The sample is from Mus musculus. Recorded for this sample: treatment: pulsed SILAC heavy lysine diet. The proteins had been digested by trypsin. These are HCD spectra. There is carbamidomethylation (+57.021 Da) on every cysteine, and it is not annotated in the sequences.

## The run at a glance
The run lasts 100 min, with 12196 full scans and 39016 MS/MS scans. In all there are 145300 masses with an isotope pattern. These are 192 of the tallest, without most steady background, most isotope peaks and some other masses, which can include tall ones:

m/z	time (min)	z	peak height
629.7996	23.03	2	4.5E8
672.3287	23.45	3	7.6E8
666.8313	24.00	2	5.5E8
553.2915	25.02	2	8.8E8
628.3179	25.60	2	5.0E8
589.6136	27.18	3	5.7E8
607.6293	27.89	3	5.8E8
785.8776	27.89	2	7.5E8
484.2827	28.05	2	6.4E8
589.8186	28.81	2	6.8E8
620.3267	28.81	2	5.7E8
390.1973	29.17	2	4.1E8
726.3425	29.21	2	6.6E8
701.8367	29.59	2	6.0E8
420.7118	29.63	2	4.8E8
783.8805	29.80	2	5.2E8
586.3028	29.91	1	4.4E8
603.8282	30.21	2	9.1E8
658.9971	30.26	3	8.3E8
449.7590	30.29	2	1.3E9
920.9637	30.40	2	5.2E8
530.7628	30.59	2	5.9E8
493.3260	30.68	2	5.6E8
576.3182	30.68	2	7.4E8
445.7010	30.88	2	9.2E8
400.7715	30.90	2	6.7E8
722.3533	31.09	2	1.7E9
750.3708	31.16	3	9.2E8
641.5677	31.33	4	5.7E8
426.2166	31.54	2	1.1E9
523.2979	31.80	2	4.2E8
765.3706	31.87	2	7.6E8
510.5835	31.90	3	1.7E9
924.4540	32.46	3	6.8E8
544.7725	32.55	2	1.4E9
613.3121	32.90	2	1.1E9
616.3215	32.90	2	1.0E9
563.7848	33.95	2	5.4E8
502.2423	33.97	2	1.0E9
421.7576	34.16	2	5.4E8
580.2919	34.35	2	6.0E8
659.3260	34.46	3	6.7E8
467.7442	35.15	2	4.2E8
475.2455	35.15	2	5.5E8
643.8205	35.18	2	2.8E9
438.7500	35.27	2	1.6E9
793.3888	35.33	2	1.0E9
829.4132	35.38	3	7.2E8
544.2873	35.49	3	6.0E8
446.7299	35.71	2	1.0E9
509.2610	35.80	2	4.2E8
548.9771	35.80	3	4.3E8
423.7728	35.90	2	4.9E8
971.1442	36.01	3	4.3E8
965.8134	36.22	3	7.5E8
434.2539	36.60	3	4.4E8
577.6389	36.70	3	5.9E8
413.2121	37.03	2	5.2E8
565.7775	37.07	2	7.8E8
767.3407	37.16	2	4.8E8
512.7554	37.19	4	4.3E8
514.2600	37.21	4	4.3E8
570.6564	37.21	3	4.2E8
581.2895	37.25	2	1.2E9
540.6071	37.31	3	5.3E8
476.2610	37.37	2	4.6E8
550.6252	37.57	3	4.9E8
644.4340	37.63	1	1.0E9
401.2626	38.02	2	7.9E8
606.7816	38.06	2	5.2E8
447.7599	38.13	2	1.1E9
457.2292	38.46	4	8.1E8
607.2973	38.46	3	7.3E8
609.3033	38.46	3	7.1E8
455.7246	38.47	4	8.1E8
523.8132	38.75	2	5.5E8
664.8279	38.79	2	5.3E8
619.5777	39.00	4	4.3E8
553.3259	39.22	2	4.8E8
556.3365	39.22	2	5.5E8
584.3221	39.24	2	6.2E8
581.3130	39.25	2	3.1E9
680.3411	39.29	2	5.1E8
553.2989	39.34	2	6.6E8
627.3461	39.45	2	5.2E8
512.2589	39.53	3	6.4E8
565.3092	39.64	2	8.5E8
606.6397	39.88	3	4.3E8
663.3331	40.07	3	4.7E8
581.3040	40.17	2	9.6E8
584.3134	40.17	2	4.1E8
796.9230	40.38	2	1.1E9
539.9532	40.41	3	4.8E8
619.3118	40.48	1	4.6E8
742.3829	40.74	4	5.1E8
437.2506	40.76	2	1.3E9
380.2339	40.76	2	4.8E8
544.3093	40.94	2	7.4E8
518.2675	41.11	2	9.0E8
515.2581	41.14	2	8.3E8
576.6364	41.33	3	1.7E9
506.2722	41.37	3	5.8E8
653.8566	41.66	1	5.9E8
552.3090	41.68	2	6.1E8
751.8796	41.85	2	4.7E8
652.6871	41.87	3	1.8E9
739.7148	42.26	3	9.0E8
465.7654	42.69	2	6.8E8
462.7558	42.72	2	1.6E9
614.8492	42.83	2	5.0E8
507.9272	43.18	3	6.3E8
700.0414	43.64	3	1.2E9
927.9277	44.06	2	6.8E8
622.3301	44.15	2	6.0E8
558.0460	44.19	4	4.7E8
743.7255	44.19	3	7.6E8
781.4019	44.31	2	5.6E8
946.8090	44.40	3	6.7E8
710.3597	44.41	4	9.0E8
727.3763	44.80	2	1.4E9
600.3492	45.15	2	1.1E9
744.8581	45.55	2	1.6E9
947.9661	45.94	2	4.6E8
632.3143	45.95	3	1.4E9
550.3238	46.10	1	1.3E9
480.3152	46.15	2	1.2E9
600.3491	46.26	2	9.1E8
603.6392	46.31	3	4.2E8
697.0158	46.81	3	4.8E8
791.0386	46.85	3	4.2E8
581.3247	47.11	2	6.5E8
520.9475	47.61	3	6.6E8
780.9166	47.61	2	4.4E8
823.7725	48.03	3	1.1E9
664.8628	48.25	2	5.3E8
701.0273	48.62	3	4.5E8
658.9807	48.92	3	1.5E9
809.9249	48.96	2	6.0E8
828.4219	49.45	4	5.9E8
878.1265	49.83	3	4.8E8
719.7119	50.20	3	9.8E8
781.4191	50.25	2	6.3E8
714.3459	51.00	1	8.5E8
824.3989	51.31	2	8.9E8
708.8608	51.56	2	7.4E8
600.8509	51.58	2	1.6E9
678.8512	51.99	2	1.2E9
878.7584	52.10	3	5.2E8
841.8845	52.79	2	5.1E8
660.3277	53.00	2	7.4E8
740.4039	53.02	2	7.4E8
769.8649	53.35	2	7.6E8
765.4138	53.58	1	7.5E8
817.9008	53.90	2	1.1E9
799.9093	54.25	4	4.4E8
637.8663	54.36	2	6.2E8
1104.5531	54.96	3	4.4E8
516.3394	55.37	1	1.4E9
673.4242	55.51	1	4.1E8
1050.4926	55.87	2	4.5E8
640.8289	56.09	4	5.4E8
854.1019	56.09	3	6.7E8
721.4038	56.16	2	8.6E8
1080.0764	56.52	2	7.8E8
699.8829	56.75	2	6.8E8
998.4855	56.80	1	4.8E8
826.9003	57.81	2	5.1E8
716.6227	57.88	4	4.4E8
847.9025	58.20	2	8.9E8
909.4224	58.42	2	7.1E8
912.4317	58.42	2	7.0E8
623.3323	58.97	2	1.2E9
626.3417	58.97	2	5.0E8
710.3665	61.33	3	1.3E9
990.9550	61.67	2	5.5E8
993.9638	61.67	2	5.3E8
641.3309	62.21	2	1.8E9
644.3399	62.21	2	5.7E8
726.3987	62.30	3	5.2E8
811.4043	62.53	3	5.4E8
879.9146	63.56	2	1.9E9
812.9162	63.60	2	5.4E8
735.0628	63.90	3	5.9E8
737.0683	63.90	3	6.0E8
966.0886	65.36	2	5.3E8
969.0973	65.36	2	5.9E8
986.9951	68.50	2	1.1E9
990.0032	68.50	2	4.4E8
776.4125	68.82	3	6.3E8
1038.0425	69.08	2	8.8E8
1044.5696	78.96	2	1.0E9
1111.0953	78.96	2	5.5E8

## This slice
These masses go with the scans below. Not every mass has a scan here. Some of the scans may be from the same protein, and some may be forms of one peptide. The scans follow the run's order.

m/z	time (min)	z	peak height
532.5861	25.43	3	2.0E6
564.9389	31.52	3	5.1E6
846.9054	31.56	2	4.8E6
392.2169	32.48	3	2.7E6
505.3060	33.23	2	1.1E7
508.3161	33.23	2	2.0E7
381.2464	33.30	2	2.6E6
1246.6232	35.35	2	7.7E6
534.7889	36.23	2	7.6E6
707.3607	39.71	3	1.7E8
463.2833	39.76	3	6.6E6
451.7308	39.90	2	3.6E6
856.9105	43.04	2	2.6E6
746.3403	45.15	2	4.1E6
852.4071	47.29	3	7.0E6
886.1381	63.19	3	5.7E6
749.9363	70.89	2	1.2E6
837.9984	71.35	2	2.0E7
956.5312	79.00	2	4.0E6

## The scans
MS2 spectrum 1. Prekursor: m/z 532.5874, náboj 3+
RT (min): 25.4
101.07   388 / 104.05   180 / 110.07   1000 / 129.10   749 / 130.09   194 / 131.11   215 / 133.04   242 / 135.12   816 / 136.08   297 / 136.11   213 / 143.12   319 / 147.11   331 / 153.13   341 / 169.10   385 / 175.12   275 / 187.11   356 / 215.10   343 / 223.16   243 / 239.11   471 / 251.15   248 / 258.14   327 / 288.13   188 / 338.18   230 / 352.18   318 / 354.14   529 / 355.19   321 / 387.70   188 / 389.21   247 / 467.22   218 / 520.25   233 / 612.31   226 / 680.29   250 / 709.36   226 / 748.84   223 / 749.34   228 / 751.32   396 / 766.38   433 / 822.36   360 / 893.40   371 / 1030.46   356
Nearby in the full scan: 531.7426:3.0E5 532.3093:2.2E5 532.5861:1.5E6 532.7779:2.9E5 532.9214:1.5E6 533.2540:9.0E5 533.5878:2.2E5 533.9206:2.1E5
Top candidate: VDTHIHAAACMNQK - confident
From: AMP deaminase 1 (Ampd1, Q3V1D3) (or a close relative)
Ions assigned: immonium Q = 101.07 | immonium M = 104.05 | immonium H = 110.07 | y1-H2O = 129.10 | y1-NH3 = 130.09 | immonium C(cam) = 133.04 | y1 = 147.11 | a2 = 187.11 | b2 = 215.10 | internal HI-CO = 223.16 | internal TH = 239.11 | internal HI = 251.15 | y2-NH3 = 258.14 | b6++ = 352.18 | internal DTH = 354.14 | b7++ = 387.70 | y3 = 389.21 | internal DTHI = 467.22 | y4 = 520.25 | y5 = 680.29 | y13++ = 748.84 | y13++ isotope = 749.34 | y6 = 751.32 | y7 = 822.36 | y8 = 893.40 | y9 = 1030.46

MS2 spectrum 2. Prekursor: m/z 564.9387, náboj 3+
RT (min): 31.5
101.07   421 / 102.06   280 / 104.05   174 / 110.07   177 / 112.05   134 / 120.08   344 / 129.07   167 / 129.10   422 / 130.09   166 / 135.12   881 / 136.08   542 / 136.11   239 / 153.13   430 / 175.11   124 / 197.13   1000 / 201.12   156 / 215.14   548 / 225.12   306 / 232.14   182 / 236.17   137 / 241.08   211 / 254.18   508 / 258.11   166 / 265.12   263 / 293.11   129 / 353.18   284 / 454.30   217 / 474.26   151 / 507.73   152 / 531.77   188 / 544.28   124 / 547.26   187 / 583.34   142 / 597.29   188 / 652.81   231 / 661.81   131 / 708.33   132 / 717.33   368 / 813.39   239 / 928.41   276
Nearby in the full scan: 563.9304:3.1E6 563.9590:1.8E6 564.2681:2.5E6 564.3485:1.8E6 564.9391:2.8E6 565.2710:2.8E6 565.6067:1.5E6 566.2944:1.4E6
Top candidate: ELQEMDK(+6.02)DDESLTK(+6.02) - confident
From: Rho GDP-dissociation inhibitor 2 (Arhgdib, Q61599)
Ions assigned: immonium Q = 101.07 | a1 = 102.06 | immonium M = 104.05 | y1-H2O = 135.12 | y1-NH3 = 136.11 | y1 = 153.13 | internal SL = 201.12 | a2 = 215.14 | b2-H2O = 225.12 | y2-H2O = 236.17 | y2 = 254.18 | internal QE = 258.11 | b3-H2O = 353.18 | y4 = 454.30 | y8++ = 474.26 | y9++ = 531.77 | y5 = 583.34 | y10++ = 597.29 | y11-H2O++ = 652.81 | y11++ = 661.81 | y12-NH3++ = 717.33 | y7 = 813.39

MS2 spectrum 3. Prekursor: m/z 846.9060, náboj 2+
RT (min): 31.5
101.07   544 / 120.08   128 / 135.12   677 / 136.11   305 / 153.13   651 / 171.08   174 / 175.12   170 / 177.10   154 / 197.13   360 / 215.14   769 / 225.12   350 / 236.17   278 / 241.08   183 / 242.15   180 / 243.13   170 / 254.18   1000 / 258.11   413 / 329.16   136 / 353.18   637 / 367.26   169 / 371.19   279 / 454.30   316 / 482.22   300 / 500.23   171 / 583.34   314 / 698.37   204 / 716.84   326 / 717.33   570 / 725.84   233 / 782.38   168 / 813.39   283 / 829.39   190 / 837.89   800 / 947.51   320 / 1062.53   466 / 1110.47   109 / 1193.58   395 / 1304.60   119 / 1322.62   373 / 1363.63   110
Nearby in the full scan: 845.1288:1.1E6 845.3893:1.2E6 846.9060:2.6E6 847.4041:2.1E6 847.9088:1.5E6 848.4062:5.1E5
Same neutral mass as scan 2, in a different charge state and at about the same time. The peaks in common include scan 2's y1, y2, y4, y5 and y7.
Top candidate: ELQEMDK(+6.02)DDESLTK(+6.02) - confident
From: Rho GDP-dissociation inhibitor 2 (Arhgdib, Q61599)
Ions assigned: immonium Q = 101.07 | y1-H2O = 135.12 | y1-NH3 = 136.11 | y1 = 153.13 | a2 = 215.14 | b2-H2O = 225.12 | y2-H2O = 236.17 | internal LQ = 242.15 | b2 = 243.13 | y2 = 254.18 | internal QE = 258.11 | b3-H2O = 353.18 | y3 = 367.26 | b3 = 371.19 | y4 = 454.30 | b4-H2O = 482.22 | b4 = 500.23 | y5 = 583.34 | y6 = 698.37 | y12-H2O++ = 716.84 | y12-NH3++ = 717.33 | y12++ = 725.84 | y13++ = 782.38 | y7 = 813.39 | parent-H2O++ = 837.89 | y8 = 947.51 | y9 = 1062.53 | b9 = 1110.47 | y10 = 1193.58 | y11-H2O = 1304.60 | y11 = 1322.62

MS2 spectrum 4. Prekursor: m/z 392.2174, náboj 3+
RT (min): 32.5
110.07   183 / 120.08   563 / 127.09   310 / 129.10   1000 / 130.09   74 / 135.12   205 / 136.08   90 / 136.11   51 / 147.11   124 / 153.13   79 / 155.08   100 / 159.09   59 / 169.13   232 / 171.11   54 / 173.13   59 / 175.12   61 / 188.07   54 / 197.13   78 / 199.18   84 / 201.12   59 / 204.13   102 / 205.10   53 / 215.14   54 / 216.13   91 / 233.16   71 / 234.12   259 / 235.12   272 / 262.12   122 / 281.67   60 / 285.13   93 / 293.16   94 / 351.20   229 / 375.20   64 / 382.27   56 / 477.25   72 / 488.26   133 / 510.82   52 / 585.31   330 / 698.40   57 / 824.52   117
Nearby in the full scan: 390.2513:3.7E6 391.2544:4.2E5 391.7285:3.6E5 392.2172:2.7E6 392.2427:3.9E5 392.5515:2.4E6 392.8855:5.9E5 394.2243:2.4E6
Top candidate: SKNFLPHFGK - confident
From: AMP deaminase 1 (Ampd1, Q3V1D3)
Ions assigned: immonium H = 110.07 | immonium F = 120.08 | y1-H2O = 129.10 | y1-NH3 = 130.09 | y1 = 147.11 | y2 = 204.13 | b2 = 216.13 | y5++ = 293.16 | y3 = 351.20 | internal NFL = 375.20 | b4 = 477.25 | y4 = 488.26 | y5 = 585.31 | y6 = 698.40

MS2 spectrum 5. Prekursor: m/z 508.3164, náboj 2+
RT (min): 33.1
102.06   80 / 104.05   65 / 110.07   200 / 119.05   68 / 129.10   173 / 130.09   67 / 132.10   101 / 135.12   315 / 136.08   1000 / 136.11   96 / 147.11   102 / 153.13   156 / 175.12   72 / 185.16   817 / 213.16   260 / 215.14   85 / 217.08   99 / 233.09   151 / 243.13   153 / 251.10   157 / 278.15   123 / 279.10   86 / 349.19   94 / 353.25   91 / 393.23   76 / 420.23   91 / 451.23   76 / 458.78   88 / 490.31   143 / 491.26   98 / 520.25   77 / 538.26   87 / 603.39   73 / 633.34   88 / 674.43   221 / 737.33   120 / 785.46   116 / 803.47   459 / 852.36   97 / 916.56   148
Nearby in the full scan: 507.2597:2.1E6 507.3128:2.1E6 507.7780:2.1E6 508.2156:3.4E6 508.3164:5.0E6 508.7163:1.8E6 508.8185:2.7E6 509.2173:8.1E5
Top candidate: VLEALHSIK(+6.02) - confident
From: Carbonic anhydrase 2 (Ca2, P00920)
Ions assigned: immonium E = 102.06 | immonium H = 110.07 | y1-H2O = 135.12 | y1-NH3 = 136.11 | y1 = 153.13 | a2 = 185.16 | b2 = 213.16 | internal LE-CO = 215.14 | internal LE = 243.13 | y3 = 353.25 | y7-H2O++ = 393.23 | internal EALH = 451.23 | y8++ = 458.78 | y4 = 490.31 | y5 = 603.39 | y6 = 674.43 | y7-H2O = 785.46 | y7 = 803.47 | y8 = 916.56

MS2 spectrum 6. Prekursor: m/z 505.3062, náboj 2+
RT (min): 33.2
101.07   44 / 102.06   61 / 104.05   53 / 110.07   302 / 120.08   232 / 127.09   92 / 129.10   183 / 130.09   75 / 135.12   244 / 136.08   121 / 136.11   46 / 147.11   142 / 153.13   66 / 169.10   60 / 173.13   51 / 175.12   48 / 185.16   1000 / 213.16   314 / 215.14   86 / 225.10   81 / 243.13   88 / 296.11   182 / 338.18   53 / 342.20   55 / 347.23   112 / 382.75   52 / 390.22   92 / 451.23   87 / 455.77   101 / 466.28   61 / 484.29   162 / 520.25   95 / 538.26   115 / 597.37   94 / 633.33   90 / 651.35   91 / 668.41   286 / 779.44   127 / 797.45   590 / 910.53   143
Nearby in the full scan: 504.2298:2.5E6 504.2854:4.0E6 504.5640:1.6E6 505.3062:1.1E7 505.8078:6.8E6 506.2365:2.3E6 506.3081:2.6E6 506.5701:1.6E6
Relative to scan 5, this peptide measures about 6.02 Da lighter. Recurring here: scan 5's b2. Shifted by that mass: scan 5's y1 to 147.11, y3 to 347.23, y4 to 484.29, y5 to 597.37, y6 to 668.41.
Top candidate: VLEALHSIK - confident
From: Carbonic anhydrase 2 (Ca2, P00920)
Ions assigned: immonium E = 102.06 | immonium H = 110.07 | y1-H2O = 129.10 | y1-NH3 = 130.09 | y1 = 147.11 | a2 = 185.16 | b2 = 213.16 | internal LE-CO = 215.14 | internal HS = 225.10 | internal LE = 243.13 | internal LHS = 338.18 | b3 = 342.20 | y3 = 347.23 | y7-H2O++ = 390.22 | internal EALH = 451.23 | y8++ = 455.77 | y4-H2O = 466.28 | y4 = 484.29 | y5 = 597.37 | y6 = 668.41 | y7-H2O = 779.44 | y7 = 797.45 | y8 = 910.53

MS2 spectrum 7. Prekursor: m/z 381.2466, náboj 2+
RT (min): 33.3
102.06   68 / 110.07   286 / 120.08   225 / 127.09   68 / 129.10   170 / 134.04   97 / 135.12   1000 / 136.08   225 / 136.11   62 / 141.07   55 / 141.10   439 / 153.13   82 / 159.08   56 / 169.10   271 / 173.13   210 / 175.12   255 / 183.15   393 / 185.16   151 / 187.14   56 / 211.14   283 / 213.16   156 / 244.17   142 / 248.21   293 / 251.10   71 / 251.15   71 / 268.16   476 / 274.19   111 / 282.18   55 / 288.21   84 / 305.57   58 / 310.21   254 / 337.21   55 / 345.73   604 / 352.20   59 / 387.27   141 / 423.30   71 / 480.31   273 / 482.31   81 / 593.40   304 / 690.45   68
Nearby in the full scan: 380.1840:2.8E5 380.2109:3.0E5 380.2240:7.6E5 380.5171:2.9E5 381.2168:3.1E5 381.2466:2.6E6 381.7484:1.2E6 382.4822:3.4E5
Top candidate: APLVLK(+6.02)D - confident
From: Parkinson disease protein 7 homolog (Park7, Q99LX0)
Ions assigned: y1 = 134.04 | a2 = 141.10 | b2 = 169.10 | y2 = 268.16 | b3 = 282.18 | internal PLV = 310.21 | y6-NH3++ = 337.21 | y6++ = 345.73 | internal PLVL = 423.30 | y4 = 480.31 | y5 = 593.40 | y6 = 690.45

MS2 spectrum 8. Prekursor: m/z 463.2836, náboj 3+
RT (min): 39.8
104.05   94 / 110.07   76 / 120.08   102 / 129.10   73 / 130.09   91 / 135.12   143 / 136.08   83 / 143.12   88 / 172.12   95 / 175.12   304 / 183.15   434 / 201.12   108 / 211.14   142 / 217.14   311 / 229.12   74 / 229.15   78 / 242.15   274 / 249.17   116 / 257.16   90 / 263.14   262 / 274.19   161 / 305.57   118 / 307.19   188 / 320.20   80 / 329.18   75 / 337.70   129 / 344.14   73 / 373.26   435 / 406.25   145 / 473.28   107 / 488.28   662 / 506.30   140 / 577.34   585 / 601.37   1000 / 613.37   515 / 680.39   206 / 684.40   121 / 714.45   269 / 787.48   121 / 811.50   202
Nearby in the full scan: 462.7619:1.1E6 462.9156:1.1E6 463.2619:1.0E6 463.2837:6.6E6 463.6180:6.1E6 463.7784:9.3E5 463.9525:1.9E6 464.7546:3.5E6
Top candidate: no confident match

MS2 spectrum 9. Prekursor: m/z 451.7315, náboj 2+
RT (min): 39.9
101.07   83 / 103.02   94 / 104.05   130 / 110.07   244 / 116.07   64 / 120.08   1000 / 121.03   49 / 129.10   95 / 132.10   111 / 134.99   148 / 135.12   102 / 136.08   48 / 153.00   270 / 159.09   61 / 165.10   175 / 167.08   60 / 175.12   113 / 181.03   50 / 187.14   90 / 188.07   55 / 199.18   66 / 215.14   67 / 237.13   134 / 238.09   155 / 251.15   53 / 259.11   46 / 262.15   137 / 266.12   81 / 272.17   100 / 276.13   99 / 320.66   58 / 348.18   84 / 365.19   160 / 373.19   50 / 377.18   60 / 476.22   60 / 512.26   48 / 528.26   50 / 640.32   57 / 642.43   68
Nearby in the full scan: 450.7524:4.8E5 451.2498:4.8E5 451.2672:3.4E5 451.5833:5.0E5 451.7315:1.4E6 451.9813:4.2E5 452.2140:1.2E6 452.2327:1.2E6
Top candidate: FQVHQML - likely
From: AMP deaminase 1 (Ampd1, Q3V1D3), if the peptide is right
Ions assigned: immonium Q = 101.07 | immonium M = 104.05 | immonium H = 110.07 | immonium F = 120.08 | y1 = 132.10 | internal VH = 237.13 | b2-NH3 = 259.11 | internal HQ = 266.12 | b2 = 276.13 | b5++ = 320.66 | internal QVH = 365.19 | y3-H2O = 373.19 | b6-H2O++ = 377.18 | b4 = 512.26 | y4 = 528.26 | b5 = 640.32

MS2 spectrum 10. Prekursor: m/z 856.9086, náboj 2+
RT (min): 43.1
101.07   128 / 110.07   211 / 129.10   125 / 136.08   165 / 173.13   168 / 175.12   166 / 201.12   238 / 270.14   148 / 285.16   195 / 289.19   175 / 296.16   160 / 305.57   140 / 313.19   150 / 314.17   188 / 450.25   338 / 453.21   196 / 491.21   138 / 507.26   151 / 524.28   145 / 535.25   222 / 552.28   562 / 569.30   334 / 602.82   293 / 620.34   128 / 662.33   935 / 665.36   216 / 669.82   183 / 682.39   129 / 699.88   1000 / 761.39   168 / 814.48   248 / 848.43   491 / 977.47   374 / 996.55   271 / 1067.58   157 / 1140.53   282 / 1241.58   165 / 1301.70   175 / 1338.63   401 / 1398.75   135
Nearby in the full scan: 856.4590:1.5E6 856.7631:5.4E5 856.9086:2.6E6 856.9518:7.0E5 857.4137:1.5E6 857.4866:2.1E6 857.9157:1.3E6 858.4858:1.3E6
Top candidate: ISSSPTYESVPDFQR - confident
From: AMP deaminase 1 (Ampd1, Q3V1D3)
Ions assigned: immonium Q = 101.07 | immonium Y = 136.08 | a2 = 173.13 | y1 = 175.12 | b2 = 201.12 | b3-H2O = 270.14 | y3 = 450.25 | internal PTYE = 491.21 | y5 = 662.33 | y11++ = 669.82 | y6 = 761.39 | y7 = 848.43 | y8 = 977.47 | y9 = 1140.53 | y10 = 1241.58 | y11 = 1338.63

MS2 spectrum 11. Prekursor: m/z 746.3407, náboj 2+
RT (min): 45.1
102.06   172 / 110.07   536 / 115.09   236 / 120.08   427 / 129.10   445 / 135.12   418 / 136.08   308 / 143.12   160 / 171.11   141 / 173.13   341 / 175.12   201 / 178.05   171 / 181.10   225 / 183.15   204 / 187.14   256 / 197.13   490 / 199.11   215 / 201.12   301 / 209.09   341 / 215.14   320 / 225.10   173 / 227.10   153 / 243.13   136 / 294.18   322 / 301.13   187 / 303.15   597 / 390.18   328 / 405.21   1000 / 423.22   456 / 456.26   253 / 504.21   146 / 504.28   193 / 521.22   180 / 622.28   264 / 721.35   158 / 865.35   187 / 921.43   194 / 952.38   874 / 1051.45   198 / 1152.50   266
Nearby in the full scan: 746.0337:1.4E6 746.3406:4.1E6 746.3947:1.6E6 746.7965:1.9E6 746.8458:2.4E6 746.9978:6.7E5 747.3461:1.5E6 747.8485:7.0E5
Top candidate: EPITVSSEQMSHF - confident
From: Carbonic anhydrase 2 (Ca2, P00920)
Ions assigned: a1 = 102.06 | immonium H = 110.07 | immonium F = 120.08 | internal TV-CO = 173.13 | internal IT-CO = 187.14 | internal IT-H2O = 197.13 | a2 = 199.11 | internal TV = 201.12 | b2-H2O = 209.09 | internal IT = 215.14 | internal SH = 225.10 | b2 = 227.10 | y2 = 303.15 | y3 = 390.18 | b4-H2O = 423.22 | y4 = 521.22 | y7 = 865.35 | y8 = 952.38 | y9 = 1051.45 | y10 = 1152.50

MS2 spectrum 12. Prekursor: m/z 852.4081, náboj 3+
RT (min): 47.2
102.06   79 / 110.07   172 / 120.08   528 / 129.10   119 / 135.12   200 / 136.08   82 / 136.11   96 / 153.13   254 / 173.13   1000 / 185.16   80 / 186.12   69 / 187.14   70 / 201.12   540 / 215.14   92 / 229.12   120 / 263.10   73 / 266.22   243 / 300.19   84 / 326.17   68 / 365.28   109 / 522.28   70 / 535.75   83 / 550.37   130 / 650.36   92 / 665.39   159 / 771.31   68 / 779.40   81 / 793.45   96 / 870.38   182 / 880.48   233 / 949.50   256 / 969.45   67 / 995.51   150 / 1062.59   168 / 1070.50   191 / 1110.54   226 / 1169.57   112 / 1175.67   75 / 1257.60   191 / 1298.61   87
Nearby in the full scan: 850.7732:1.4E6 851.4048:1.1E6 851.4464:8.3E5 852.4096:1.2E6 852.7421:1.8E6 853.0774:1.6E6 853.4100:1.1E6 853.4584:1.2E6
Top candidate: SIVNNGHSFNVEFDDSQDNAVLK(+6.02) - confident
From: Carbonic anhydrase 2 (Ca2, P00920)
Ions assigned: immonium E = 102.06 | immonium H = 110.07 | immonium F = 120.08 | y1-H2O = 135.12 | y1-NH3 = 136.11 | y1 = 153.13 | a2 = 173.13 | b2 = 201.12 | internal VE = 229.12 | internal FD = 263.10 | y2 = 266.22 | b3 = 300.19 | y3 = 365.28 | b10++ = 535.75 | y5 = 550.37 | y6 = 665.39 | y7 = 793.45 | y8 = 880.48 | y9 = 995.51 | b10 = 1070.50 | y10 = 1110.54 | b11 = 1169.57 | y11 = 1257.60 | b12 = 1298.61

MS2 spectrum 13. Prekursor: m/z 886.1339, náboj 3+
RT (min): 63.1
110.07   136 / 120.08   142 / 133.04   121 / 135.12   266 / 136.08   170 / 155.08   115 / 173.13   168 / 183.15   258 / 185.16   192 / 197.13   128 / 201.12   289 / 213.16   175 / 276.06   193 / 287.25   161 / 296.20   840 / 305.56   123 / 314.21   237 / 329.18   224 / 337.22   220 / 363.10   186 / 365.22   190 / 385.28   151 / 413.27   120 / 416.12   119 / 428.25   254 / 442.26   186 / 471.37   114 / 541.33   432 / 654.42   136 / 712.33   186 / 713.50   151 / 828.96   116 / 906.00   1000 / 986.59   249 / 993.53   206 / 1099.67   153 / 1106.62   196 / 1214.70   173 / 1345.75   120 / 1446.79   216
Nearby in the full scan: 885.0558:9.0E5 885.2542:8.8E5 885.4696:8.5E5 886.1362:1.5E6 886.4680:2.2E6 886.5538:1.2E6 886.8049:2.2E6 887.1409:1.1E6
Top candidate: LSLVCDSAPGPITMDLTGDLEALK(+6.02)K(+6.02) - confident
From: Rho GDP-dissociation inhibitor 2 (Arhgdib, Q61599)
Ions assigned: immonium C(cam) = 133.04 | y1-H2O = 135.12 | internal PG = 155.08 | a2 = 173.13 | internal LV-CO = 185.16 | b2 = 201.12 | internal LV = 213.16 | internal CD = 276.06 | y2 = 287.25 | b3-H2O = 296.20 | b3 = 314.21 | internal CDS = 363.10 | internal PGPI = 365.22 | a4 = 385.28 | b4 = 413.27 | y4 = 471.37 | y10-H2O++ = 541.33 | y6 = 713.50 | y15++ = 828.96 | y17++ = 906.00 | y9 = 986.59 | y10 = 1099.67 | y11 = 1214.70 | y12 = 1345.75 | y13 = 1446.79

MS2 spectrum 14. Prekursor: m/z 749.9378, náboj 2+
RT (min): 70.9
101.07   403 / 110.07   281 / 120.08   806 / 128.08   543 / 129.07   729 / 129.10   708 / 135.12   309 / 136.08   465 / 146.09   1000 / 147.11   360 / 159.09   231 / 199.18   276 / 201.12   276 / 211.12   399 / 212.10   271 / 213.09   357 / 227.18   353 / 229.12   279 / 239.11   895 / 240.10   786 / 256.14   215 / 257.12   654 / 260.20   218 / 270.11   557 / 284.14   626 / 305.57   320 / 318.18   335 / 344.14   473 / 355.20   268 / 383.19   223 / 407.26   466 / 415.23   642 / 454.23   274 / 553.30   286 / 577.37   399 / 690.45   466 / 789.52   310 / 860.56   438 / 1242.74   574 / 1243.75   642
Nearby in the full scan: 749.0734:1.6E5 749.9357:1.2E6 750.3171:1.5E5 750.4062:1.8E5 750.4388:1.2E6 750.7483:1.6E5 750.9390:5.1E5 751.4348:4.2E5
Top candidate: QQPDGLAVLGIFLK - confident
From: Carbonic anhydrase 2 (Ca2, P00920)
Ions assigned: a1 = 101.07 | immonium F = 120.08 | y1-H2O = 129.10 | y1 = 147.11 | b2-H2O = 239.11 | b2-NH3 = 240.10 | b2 = 257.12 | y2 = 260.20 | internal PDG = 270.11 | internal GIF = 318.18 | internal PDGL = 383.19 | y3 = 407.26 | internal PDGLA = 454.23 | internal PDGLAV = 553.30 | y5 = 577.37 | y6 = 690.45 | y7 = 789.52 | y8 = 860.56 | y12 = 1242.74 | y12 isotope = 1243.75

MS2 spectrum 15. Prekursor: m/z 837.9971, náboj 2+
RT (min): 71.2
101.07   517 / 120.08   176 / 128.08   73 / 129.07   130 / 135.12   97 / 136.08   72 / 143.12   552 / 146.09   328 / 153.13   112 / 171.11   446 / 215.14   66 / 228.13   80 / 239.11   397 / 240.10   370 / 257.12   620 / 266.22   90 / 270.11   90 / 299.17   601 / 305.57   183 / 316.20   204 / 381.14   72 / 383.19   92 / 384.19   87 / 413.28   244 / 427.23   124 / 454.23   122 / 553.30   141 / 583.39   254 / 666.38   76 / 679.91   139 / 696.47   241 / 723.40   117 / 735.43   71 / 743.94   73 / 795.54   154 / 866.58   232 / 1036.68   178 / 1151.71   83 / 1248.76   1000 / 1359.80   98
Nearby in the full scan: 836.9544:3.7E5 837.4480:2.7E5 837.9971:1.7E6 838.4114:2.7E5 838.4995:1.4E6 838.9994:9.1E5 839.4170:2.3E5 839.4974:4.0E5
Against scan 14, this peptide measures about 176.12 Da heavier. Shifted by that mass: that scan's y3 to 583.39 (y5 here), y6 to 866.58 (y8 here), y8 to 1036.68 (y10 here).
Top candidate: AVQQPDGLAVLGIFLK(+6.02) - confident
From: Carbonic anhydrase 2 (Ca2, P00920)
Ions assigned: immonium Q = 101.07 | immonium F = 120.08 | y1-H2O = 135.12 | a2 = 143.12 | y1 = 153.13 | b2 = 171.11 | internal VQ = 228.13 | internal QQ = 257.12 | y2 = 266.22 | internal PDG = 270.11 | b3 = 299.17 | internal PDGL = 383.19 | y3 = 413.28 | b4 = 427.23 | internal PDGLA = 454.23 | internal PDGLAV = 553.30 | y5 = 583.39 | y13-H2O++ = 679.91 | y6 = 696.47 | y14-H2O++ = 743.94 | y7 = 795.54 | y8 = 866.58 | y10 = 1036.68 | y11 = 1151.71 | y12 = 1248.76 | y13-NH3 = 1359.80

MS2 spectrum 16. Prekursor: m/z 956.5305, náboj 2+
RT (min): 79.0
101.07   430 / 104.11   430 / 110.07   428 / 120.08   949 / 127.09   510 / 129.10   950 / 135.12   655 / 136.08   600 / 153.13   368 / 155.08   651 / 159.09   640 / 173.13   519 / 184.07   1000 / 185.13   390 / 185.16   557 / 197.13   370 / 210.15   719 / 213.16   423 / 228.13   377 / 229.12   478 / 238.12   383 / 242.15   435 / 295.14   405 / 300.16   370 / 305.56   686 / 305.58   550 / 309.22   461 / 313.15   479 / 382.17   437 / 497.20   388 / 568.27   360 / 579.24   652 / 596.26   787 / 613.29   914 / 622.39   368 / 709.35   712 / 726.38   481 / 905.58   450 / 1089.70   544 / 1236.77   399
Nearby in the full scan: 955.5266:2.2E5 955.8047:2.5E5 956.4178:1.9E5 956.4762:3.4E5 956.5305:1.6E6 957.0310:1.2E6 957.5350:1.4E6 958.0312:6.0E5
Top candidate: GPGTSFEFALAIVEALVGK(+6.02) - confident
From: Parkinson disease protein 7 homolog (Park7, Q99LX0)
Ions assigned: immonium F = 120.08 | a2 = 127.09 | y1-H2O = 135.12 | y1 = 153.13 | b2 = 155.08 | y2 = 210.15 | b4-H2O = 295.14 | internal VEA = 300.16 | y3 = 309.22 | b4 = 313.15 | b5-H2O = 382.17 | y6 = 622.39 | y9 = 905.58 | y11 = 1089.70 | y12 = 1236.77

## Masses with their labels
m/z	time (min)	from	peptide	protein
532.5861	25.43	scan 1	VDTHIHAAACMNQK	Ampd1 (or a close relative)
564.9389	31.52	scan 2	ELQEMDK(+6.02)DDESLTK(+6.02)	Arhgdib
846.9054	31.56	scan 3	ELQEMDK(+6.02)DDESLTK(+6.02)	Arhgdib
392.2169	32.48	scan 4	SKNFLPHFGK	Ampd1
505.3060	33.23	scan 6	VLEALHSIK	Ca2
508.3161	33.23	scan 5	VLEALHSIK(+6.02)	Ca2
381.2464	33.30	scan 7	APLVLK(+6.02)D	Park7
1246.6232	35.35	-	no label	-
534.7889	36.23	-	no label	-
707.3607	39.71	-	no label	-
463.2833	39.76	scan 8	no label	-
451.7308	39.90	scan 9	FQVHQML (uncertain)	Ampd1, if the peptide is right
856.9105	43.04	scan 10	ISSSPTYESVPDFQR	Ampd1
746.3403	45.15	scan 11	EPITVSSEQMSHF	Ca2
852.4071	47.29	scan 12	SIVNNGHSFNVEFDDSQDNAVLK(+6.02)	Ca2
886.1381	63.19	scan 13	LSLVCDSAPGPITMDLTGDLEALK(+6.02)K(+6.02)	Arhgdib
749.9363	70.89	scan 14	QQPDGLAVLGIFLK	Ca2
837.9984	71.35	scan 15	AVQQPDGLAVLGIFLK(+6.02)	Ca2
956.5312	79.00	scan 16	GPGTSFEFALAIVEALVGK(+6.02)	Park7

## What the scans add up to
- Scans 1, 4 and 10: 3 peptides of AMP deaminase 1 (Ampd1, Q3V1D3). These scans cover residues 101-115, 298-311 and 466-475 of its 745 residues. 1 of the peptides could also come from a close relative. Scan 9 may belong here too.
- Scans 2, 3 and 13: 2 peptides of Rho GDP-dissociation inhibitor 2 (Arhgdib, Q61599). These scans cover residues 33-46 and 71-95 of its 200 residues.
- Scans 5, 6, 11, 12, 14 and 15: 5 peptides of Carbonic anhydrase 2 (Ca2, P00920). These scans cover residues 58-80, 133-148, 159-167 and 213-225 of its 260 residues.
- Scans 7 and 16: 2 peptides of Parkinson disease protein 7 homolog (Park7, Q99LX0). These scans cover residues 157-175 and 183-189 of its 189 residues.